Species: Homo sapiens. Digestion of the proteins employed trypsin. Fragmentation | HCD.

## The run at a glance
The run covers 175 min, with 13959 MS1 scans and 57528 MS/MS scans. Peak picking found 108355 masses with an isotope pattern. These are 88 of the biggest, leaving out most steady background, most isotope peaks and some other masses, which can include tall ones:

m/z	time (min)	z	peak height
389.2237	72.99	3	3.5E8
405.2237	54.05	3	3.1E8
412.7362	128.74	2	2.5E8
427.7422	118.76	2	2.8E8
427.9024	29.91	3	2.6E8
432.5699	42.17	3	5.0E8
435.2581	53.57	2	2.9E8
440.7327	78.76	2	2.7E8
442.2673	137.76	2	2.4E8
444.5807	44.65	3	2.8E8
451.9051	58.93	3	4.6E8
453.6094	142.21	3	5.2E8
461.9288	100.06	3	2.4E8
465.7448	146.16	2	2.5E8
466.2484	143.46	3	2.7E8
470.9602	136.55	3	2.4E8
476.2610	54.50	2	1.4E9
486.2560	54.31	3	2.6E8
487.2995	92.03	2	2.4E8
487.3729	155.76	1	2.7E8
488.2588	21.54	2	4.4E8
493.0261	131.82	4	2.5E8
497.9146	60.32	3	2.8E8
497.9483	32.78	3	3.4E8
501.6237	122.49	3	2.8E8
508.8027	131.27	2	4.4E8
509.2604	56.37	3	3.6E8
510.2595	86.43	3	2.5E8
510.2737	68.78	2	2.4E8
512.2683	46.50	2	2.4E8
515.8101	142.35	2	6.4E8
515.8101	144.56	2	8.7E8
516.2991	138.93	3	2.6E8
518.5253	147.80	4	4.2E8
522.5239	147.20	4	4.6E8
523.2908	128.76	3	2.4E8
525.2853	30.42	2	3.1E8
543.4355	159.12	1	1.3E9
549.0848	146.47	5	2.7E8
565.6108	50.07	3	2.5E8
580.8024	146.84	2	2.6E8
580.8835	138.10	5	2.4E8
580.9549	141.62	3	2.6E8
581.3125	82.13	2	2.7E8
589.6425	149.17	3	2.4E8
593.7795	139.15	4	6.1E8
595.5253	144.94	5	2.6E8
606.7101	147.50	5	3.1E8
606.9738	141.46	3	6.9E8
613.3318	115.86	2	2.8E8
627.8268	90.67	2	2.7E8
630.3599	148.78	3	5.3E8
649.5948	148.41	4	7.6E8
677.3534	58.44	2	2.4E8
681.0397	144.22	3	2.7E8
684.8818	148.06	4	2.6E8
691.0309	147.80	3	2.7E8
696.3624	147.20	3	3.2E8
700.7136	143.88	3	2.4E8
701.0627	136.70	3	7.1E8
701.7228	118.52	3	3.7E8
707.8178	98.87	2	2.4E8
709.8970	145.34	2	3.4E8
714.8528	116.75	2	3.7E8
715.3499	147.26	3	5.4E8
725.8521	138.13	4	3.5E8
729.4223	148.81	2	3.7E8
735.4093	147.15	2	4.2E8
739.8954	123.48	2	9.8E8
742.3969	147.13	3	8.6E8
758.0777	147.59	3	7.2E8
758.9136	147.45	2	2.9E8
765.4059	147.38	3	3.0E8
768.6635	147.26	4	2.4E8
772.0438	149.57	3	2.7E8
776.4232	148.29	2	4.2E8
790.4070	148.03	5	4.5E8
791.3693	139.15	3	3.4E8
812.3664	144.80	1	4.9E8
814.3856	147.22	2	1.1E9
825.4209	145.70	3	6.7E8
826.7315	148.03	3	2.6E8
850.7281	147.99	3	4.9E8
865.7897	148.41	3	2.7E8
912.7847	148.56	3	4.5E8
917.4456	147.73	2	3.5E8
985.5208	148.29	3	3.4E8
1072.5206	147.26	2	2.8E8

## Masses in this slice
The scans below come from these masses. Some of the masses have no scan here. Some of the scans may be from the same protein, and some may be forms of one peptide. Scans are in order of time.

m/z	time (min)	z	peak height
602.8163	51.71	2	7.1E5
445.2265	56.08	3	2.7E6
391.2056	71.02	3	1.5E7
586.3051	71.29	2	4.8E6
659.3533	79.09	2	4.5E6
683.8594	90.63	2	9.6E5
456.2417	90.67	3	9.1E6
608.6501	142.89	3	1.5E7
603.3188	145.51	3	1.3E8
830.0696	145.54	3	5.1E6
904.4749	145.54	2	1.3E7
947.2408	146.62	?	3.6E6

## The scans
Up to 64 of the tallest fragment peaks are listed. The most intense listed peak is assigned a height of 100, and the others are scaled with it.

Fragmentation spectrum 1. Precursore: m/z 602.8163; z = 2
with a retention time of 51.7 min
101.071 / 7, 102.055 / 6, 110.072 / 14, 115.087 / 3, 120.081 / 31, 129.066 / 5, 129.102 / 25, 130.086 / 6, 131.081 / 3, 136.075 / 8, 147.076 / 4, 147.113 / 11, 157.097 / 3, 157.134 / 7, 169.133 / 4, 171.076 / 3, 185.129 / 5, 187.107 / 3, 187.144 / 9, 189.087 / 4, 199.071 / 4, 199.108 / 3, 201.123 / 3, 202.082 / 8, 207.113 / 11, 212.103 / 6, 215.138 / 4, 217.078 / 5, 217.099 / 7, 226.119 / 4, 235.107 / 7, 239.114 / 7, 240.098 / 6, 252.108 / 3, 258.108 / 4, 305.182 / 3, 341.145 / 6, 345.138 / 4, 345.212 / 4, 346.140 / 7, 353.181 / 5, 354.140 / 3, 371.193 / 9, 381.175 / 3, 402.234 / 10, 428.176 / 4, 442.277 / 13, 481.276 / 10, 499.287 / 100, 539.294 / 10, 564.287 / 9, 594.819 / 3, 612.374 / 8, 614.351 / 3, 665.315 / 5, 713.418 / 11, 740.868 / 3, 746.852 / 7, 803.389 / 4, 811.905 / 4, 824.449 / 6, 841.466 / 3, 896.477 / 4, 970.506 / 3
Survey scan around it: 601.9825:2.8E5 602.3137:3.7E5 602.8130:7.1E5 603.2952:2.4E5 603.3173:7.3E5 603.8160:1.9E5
ID: FSEQTIPPSAK 90%
From: Isocitrate dehydrogenase [NAD] subunit gamma, mitochondrial (IDH3G, P51553)
Ion assignments: 147.113 (y1); 305.182 (y3); 402.234 (y4); 499.287 (y5); 612.374 (y6); 713.418 (y7); 235.107 (b2); 803.389 (b7); 129.102 (y1-H2O); 130.086 (y1-NH3); 201.123 (y2-NH3); 481.276 (y5-H2O); 824.449 (y8-NH3); 217.099 (b2-H2O); 346.140 (b3-H2O); 207.113 (a2); 187.144 (int(TI-CO)); 215.138 (int(TI)); 240.098 (int(EQ-H2O)); 258.108 (int(EQ)); 345.138 (int(SEQ)); 353.181 (int(PPSA)); 101.071 (Q immonium); 102.055 (E immonium); 120.081 (F immonium)

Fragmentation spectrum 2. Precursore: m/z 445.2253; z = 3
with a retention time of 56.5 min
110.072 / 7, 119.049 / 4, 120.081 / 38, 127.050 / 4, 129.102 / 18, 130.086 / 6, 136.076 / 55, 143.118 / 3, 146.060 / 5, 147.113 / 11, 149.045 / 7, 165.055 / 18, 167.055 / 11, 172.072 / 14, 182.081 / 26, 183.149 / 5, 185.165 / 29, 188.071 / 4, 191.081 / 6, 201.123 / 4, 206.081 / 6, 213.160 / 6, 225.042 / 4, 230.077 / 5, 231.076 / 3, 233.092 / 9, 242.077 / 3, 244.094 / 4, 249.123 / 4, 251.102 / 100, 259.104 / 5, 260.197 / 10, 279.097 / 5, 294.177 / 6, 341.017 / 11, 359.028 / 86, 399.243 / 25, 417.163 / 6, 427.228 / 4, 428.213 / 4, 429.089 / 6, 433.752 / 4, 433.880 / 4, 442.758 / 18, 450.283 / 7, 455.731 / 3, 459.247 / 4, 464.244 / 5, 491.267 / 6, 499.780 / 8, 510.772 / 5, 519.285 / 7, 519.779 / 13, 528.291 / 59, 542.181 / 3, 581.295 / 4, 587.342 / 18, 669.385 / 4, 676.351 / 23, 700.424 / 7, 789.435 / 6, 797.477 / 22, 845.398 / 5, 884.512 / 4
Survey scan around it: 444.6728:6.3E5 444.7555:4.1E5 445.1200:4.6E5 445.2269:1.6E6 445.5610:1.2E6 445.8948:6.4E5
ID: DYGNSPLHRFK 99%
From: Polypyrimidine tract-binding protein 1 (PTBP1, P26599)
Ion assignments: 147.113 (y1); 450.283 (y3); 587.342 (y4); 700.424 (y5); 797.477 (y6); 399.243 (y6++); 884.512 (y7); 442.758 (y7++); 499.780 (y8++); 528.291 (y9++); 279.097 (b2); 129.102 (y1-H2O); 130.086 (y1-NH3); 433.752 (y7-H2O++); 491.267 (y8-NH3++); 519.285 (y9-H2O++); 519.779 (y9-NH3++); 251.102 (a2); 172.072 (int(GN)); 259.104 (int(GNS)); 110.072 (H immonium); 120.081 (F immonium); 136.076 (Y immonium)

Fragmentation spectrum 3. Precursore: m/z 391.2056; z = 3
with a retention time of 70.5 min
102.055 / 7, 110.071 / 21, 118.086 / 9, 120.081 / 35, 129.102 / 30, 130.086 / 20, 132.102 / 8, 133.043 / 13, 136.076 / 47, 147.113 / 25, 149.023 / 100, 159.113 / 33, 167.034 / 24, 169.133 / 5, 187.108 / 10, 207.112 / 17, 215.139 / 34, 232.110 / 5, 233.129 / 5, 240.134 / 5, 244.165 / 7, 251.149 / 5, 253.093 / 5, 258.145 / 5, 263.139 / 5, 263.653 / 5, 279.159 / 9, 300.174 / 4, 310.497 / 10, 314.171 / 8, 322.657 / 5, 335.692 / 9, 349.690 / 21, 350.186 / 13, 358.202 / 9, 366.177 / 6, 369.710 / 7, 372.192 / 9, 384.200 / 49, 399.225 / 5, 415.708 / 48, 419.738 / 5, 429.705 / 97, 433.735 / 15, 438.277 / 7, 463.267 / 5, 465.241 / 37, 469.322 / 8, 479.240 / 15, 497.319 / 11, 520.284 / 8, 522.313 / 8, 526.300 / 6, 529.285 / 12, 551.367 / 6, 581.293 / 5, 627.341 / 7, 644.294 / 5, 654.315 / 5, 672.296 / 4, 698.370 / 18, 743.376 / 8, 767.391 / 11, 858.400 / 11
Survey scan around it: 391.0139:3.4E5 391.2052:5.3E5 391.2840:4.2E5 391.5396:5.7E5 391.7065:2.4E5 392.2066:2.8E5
ID: SVFRHAC[Carbamidomethyl]VPV 99%
From: Isocitrate dehydrogenase [NAD] subunit gamma, mitochondrial (IDH3G, P51553)
Ion assignments: 118.086 (y1); 215.139 (y2); 187.108 (b2); 627.341 (b5); 314.171 (b5++); 698.370 (b6); 349.690 (b6++); 858.400 (b7); 429.705 (b7++); 479.240 (b8++); 159.113 (a2); 110.071 (H immonium); 120.081 (F immonium); 133.043 (C(cam) immonium)

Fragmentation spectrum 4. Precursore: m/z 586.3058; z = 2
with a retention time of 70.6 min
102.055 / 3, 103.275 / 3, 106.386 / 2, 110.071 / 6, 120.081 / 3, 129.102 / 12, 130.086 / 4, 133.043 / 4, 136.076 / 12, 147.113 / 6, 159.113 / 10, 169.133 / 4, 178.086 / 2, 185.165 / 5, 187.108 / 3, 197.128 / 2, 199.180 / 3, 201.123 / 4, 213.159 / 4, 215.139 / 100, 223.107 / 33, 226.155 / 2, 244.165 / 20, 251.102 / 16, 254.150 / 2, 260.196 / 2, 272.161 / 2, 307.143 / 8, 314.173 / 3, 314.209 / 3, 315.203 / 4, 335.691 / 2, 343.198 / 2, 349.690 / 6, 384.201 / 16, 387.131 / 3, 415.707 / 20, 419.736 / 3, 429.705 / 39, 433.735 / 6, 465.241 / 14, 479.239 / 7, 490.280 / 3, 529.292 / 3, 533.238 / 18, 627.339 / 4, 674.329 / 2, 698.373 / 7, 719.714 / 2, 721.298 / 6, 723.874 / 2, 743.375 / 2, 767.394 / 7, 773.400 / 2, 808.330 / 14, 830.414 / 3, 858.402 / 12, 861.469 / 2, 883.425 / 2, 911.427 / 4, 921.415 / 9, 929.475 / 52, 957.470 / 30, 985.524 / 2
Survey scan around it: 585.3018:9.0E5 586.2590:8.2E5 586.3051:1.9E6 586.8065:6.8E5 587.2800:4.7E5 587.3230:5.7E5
The same neutral mass as scan 3, in a different charge state and at about the same time. Shared peaks include scan 3's b5, b5++, b6, b6++, b7, b7++, b8++ and y2.
ID: SVFRHAC[Carbamidomethyl]VPV 99%
From: Isocitrate dehydrogenase [NAD] subunit gamma, mitochondrial (IDH3G, P51553)
Ion assignments: 215.139 (y2); 314.209 (y3); 187.108 (b2); 490.280 (b4); 627.339 (b5); 314.173 (b5++); 698.373 (b6); 349.690 (b6++); 858.402 (b7); 429.705 (b7++); 957.470 (b8); 479.239 (b8++); 197.128 (y2-H2O); 159.113 (a2); 830.414 (a7); 929.475 (a8); 110.071 (H immonium); 120.081 (F immonium); 133.043 (C(cam) immonium)

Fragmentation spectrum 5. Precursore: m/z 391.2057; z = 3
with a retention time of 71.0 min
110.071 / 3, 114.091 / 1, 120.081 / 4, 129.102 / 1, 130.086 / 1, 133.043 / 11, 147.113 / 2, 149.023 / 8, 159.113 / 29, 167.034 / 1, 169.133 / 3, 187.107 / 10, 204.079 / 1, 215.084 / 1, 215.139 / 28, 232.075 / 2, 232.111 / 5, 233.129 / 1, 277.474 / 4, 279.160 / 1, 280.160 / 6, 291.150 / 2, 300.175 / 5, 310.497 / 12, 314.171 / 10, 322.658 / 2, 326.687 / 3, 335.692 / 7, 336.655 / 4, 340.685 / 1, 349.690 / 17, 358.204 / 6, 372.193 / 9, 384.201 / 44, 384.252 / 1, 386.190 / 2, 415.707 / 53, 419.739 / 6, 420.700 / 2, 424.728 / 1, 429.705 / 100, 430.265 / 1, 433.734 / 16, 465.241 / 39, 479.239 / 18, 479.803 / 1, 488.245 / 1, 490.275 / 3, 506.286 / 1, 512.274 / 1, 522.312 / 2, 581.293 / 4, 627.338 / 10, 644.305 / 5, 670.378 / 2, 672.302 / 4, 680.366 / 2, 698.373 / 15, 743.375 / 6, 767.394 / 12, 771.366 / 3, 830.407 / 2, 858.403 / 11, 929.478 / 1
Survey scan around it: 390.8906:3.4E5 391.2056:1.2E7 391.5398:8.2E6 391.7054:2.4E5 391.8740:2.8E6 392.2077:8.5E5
Same precursor as scan 3. Shared peaks include that scan's b5, b5++, b6, b6++, b7, b7++, b8++ and y2.
ID: SVFRHAC[Carbamidomethyl]VPV 99%
From: Isocitrate dehydrogenase [NAD] subunit gamma, mitochondrial (IDH3G, P51553)
Ion assignments: 215.139 (y2); 187.107 (b2); 490.275 (b4); 627.338 (b5); 314.171 (b5++); 698.373 (b6); 349.690 (b6++); 858.403 (b7); 429.705 (b7++); 479.239 (b8++); 680.366 (b6-H2O); 340.685 (b6-H2O++); 420.700 (b7-H2O++); 159.113 (a2); 670.378 (a6); 830.407 (a7); 204.079 (int(AC[Carbamidomethyl]-CO)); 232.075 (int(AC[Carbamidomethyl])); 512.274 (int(FRHA)); 110.071 (H immonium); 120.081 (F immonium); 133.043 (C(cam) immonium)

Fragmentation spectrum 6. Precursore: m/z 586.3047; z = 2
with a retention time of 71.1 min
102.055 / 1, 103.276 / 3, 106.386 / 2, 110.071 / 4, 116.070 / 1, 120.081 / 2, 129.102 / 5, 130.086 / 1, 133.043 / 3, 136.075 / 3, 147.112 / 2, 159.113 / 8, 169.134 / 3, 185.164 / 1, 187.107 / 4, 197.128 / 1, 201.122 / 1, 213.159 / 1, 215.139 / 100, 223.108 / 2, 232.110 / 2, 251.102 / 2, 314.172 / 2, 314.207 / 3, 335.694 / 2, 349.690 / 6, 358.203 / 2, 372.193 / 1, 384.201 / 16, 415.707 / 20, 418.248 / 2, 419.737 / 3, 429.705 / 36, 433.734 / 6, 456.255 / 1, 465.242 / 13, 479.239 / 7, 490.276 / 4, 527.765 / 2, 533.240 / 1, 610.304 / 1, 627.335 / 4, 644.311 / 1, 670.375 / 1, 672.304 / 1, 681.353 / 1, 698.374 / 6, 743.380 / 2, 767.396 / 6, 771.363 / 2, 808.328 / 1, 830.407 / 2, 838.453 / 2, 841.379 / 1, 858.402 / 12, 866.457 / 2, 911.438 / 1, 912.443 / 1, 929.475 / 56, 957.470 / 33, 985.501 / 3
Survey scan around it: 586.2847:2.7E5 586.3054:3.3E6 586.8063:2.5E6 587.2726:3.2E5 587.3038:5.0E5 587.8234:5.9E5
Same neutral mass as scan 3, in a different charge state. The peaks in common include scan 3's b5, b5++, b6, b6++, b7, b7++, b8++ and y2.
ID: SVFRHAC[Carbamidomethyl]VPV 99%
From: Isocitrate dehydrogenase [NAD] subunit gamma, mitochondrial (IDH3G, P51553)
Ion assignments: 215.139 (y2); 314.207 (y3); 985.501 (y8); 187.107 (b2); 490.276 (b4); 627.335 (b5); 314.172 (b5++); 698.374 (b6); 349.690 (b6++); 858.402 (b7); 429.705 (b7++); 957.470 (b8); 479.239 (b8++); 527.765 (b9++); 197.128 (y2-H2O); 610.304 (b5-NH3); 841.379 (b7-NH3); 159.113 (a2); 670.375 (a6); 830.407 (a7); 929.475 (a8); 110.071 (H immonium); 120.081 (F immonium); 133.043 (C(cam) immonium)

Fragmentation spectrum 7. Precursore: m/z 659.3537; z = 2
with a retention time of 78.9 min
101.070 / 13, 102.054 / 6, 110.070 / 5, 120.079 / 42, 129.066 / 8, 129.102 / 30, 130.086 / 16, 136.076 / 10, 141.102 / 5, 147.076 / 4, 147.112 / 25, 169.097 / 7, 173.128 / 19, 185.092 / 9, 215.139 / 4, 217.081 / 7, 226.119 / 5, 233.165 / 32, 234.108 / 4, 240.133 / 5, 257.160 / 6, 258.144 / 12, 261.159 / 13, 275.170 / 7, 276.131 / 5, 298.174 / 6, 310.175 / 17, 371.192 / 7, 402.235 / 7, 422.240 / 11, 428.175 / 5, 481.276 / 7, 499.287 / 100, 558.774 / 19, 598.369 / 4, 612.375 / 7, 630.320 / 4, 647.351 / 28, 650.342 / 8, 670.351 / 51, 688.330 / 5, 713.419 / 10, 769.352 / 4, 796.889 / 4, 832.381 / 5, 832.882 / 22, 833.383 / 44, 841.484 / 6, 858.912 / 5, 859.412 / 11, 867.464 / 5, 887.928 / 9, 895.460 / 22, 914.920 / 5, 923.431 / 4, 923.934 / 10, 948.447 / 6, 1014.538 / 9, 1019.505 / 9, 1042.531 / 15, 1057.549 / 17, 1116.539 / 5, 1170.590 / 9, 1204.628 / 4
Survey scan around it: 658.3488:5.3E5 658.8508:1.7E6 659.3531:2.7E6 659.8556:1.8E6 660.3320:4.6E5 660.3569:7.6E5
Relative to scan 1, this peptide measures about 113.07 Da heavier. Shared peaks include scan 1's y1, y4, y5, y6 and y7.
ID: IFSEQTIPPSAK 99%
From: Isocitrate dehydrogenase [NAD] subunit gamma, mitochondrial (IDH3G, P51553)
Ion assignments: 147.112 (y1); 402.235 (y4); 499.287 (y5); 612.375 (y6); 713.419 (y7); 841.484 (y8); 1057.549 (y10); 1204.628 (y11); 261.159 (b2); 129.102 (y1-H2O); 130.086 (y1-NH3); 481.276 (y5-H2O); 298.174 (y6-NH3++); 688.330 (b6-H2O); 233.165 (a2); 650.342 (p-H2O++); 101.070 (Q immonium); 102.054 (E immonium); 120.079 (F immonium)

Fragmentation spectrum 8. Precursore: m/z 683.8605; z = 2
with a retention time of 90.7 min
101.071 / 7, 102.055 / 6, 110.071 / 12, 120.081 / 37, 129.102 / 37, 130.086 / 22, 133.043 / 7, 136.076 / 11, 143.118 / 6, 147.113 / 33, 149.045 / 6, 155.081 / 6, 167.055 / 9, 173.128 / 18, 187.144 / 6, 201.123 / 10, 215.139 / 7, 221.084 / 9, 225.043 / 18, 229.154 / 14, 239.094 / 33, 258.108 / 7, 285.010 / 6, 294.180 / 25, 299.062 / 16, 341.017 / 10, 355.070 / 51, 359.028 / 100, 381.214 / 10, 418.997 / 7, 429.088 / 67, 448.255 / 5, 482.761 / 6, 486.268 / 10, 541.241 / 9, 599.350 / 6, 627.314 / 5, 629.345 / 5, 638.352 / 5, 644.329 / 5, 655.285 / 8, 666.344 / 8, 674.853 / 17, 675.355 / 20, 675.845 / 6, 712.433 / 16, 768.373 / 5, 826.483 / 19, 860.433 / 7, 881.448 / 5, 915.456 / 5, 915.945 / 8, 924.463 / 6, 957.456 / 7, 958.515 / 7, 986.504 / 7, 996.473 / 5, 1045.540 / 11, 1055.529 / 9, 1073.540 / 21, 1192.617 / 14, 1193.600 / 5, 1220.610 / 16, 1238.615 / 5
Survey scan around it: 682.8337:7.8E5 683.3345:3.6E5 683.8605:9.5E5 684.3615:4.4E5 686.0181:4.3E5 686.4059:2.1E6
ID: LTRDLLNC[Carbamidomethyl]SFK 99%
From: Nicotinamide phosphoribosyltransferase (NAMPT, P43490)
Ion assignments: 147.113 (y1); 294.180 (y2); 381.214 (y3); 541.241 (y4); 655.285 (y5); 768.373 (y6); 881.448 (y7); 996.473 (y8); 627.314 (y10++); 215.139 (b2); 486.268 (b4); 599.350 (b5); 712.433 (b6); 826.483 (b7); 986.504 (b8); 1073.540 (b9); 1220.610 (b10); 129.102 (y1-H2O); 130.086 (y1-NH3); 1055.529 (b9-H2O); 187.144 (a2); 958.515 (a8); 1045.540 (a9); 1192.617 (a10); 674.853 (p-H2O++); 675.355 (p-NH3++); 120.081 (F immonium); 133.043 (C(cam) immonium)

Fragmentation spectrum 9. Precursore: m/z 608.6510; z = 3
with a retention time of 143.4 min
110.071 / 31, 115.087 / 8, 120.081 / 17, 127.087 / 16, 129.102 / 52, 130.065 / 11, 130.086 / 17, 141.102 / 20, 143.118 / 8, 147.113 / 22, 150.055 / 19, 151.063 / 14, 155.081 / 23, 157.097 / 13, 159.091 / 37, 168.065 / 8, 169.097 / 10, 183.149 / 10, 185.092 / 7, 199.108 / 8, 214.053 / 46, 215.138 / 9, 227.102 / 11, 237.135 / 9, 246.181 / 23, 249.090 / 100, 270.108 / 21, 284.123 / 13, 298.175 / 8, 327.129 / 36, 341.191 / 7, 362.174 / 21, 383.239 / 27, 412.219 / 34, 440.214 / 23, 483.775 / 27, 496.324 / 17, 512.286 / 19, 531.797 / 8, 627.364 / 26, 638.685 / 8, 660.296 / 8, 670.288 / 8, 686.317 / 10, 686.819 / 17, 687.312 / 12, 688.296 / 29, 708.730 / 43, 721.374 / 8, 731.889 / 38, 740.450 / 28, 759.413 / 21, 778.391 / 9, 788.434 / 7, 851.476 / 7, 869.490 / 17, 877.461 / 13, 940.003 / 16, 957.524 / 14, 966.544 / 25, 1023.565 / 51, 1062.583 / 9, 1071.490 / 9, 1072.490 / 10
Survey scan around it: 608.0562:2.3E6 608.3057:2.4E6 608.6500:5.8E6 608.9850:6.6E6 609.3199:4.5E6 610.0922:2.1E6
ID: TM[Oxidation]IPGDGIGPELMLHVK 99%
From: Isocitrate dehydrogenase [NAD] subunit gamma, mitochondrial (IDH3G, P51553)
Ion assignments: 147.113 (y1); 246.181 (y2); 383.239 (y3); 496.324 (y4); 627.364 (y5); 740.450 (y6); 869.490 (y7); 966.544 (y8); 483.775 (y8++); 1023.565 (y9); 512.286 (y9++); 731.889 (y14++); 788.434 (y15++); 249.090 (b2); 362.174 (b3); 688.296 (b7); 129.102 (y1-H2O); 130.086 (y1-NH3); 851.476 (y7-H2O); 185.092 (b2-CH4SO); 298.175 (b3-CH4SO); 670.288 (b7-H2O); 127.087 (int(PG-CO)); 155.081 (int(PG)); 199.108 (int(PE-CO)); 227.102 (int(PE)); 237.135 (int(HV)); 270.108 (int(PGD)); 284.123 (int(GPE)); 327.129 (int(PGDG)); 440.214 (int(PGDGI)); 721.374 (int(PELMLH)); 110.071 (H immonium)

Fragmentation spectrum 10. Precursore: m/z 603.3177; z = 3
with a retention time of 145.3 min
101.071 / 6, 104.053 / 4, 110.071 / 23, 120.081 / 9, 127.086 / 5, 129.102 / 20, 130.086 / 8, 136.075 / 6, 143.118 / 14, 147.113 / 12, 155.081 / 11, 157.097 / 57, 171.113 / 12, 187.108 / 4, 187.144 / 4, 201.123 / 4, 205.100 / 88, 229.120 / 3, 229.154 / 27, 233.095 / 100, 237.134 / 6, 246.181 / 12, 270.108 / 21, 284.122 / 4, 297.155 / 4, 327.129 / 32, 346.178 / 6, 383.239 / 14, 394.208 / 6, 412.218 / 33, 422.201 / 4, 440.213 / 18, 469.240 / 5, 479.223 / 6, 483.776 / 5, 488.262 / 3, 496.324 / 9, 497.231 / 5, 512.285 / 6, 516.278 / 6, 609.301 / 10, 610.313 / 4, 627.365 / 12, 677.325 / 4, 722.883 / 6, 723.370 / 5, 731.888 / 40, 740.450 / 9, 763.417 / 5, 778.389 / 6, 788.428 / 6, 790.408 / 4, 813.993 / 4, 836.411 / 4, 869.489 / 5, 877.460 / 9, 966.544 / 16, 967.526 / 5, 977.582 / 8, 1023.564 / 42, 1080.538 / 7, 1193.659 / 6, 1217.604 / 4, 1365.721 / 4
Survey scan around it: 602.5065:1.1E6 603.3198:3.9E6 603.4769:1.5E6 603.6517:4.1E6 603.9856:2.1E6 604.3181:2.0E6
Against scan 9, the neutral mass is about 16.00 Da lighter. Shared peaks include scan 9's y6, y7, y8, y8++, y9, y9++, y14++ and y15++. Shifted by that mass: that scan's b2 to 233.095, b3 to 346.178.
ID: TMIPGDGIGPELMLHVK 99%
From: Isocitrate dehydrogenase [NAD] subunit gamma, mitochondrial (IDH3G, P51553)
Ion assignments: 147.113 (y1); 246.181 (y2); 383.239 (y3); 496.324 (y4); 627.365 (y5); 740.450 (y6); 869.489 (y7); 966.544 (y8); 483.776 (y8++); 1023.564 (y9); 512.285 (y9++); 1193.659 (y11); 1365.721 (y13); 731.888 (y14++); 488.262 (y14+++); 788.428 (y15++); 233.095 (b2); 346.178 (b3); 129.102 (y1-H2O); 130.086 (y1-NH3); 229.154 (y2-NH3); 722.883 (y14-H2O++); 723.370 (y14-NH3++); 205.100 (a2); 127.086 (int(PG-CO)); 143.118 (int(GI-CO)); 155.081 (int(PG)); 171.113 (int(GI)); 237.134 (int(HV)); 270.108 (int(PGD)); 284.122 (int(GPE)); 327.129 (int(PGDG)); 440.213 (int(PGDGI)); 497.231 (int(PGDGIG)); 104.053 (M immonium); 110.071 (H immonium)

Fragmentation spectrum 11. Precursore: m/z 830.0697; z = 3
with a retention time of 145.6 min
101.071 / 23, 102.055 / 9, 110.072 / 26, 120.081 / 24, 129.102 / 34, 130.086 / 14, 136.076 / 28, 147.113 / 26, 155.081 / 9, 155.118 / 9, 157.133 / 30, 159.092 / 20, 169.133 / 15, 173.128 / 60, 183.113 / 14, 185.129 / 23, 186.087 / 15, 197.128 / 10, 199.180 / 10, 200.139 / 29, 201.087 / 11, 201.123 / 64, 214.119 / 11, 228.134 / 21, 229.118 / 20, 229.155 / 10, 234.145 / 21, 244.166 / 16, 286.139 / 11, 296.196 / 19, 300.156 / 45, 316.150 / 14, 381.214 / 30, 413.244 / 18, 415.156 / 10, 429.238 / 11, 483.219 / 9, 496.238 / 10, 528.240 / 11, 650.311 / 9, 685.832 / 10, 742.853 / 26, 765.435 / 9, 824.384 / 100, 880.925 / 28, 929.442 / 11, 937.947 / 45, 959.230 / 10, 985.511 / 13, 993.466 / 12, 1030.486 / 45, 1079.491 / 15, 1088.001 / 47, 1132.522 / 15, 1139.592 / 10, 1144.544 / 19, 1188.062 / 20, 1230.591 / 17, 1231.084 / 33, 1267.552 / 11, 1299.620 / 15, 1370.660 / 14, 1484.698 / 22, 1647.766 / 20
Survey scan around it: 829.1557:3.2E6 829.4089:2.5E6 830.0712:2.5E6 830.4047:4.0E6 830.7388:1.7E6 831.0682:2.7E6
ID: LSLDGQNIYNAC[Carbamidomethyl]C[Carbamidomethyl]TLRIDFSK 99%
From: Polypyrimidine tract-binding protein 1 (PTBP1, P26599)
Ion assignments: 147.113 (y1); 234.145 (y2); 381.214 (y3); 496.238 (y4); 1139.592 (y9); 1299.620 (y10); 650.311 (y10++); 1370.660 (y11); 685.832 (y11++); 1484.698 (y12); 742.853 (y12++); 1647.766 (y13); 824.384 (y13++); 880.925 (y14++); 937.947 (y15++); 1030.486 (y17++); 1088.001 (y18++); 1144.544 (y19++); 1188.062 (y20++); 201.123 (b2); 429.238 (b4); 129.102 (y1-H2O); 130.086 (y1-NH3); 929.442 (y15-NH3++); 993.466 (y16-NH3++); 1079.491 (y18-NH3++); 183.113 (b2-H2O); 296.196 (b3-H2O); 173.128 (a2); 186.087 (int(GQ)); 200.139 (int(NI-CO)); 228.134 (int(NI)); 229.118 (int(LD)); 286.139 (int(LDG)); 316.150 (int(SLD)); 415.156 (int(DGQN)); 101.071 (Q immonium); 120.081 (F immonium); 136.076 (Y immonium)

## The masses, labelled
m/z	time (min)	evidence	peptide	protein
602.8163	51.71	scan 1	FSEQTIPPSAK	IDH3G
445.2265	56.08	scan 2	DYGNSPLHRFK	PTBP1
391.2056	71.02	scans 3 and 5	SVFRHAC[Carbamidomethyl]VPV	IDH3G
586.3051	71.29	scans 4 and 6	SVFRHAC[Carbamidomethyl]VPV	IDH3G
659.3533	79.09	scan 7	IFSEQTIPPSAK	IDH3G
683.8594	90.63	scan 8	LTRDLLNC[Carbamidomethyl]SFK	NAMPT
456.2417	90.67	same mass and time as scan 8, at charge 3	LTRDLLNC[Carbamidomethyl]SFK	NAMPT
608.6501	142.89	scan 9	TM[Oxidation]IPGDGIGPELMLHVK	IDH3G
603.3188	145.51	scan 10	TMIPGDGIGPELMLHVK	IDH3G
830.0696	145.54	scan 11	LSLDGQNIYNAC[Carbamidomethyl]C[Carbamidomethyl]TLRIDFSK	PTBP1
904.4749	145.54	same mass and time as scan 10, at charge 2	TMIPGDGIGPELMLHVK	IDH3G
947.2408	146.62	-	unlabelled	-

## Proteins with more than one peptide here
- Scans 1, 3, 4, 5, 6, 7, 9 and 10: 4 peptides of Isocitrate dehydrogenase [NAD] subunit gamma, mitochondrial (IDH3G, P51553). These scans cover residues 39-50 and 58-84 of its 393 residues.
- Scans 2 and 11: 2 peptides of Polypyrimidine tract-binding protein 1 (PTBP1, P26599). These scans cover residues 239-259 and 455-465 of its 557 residues.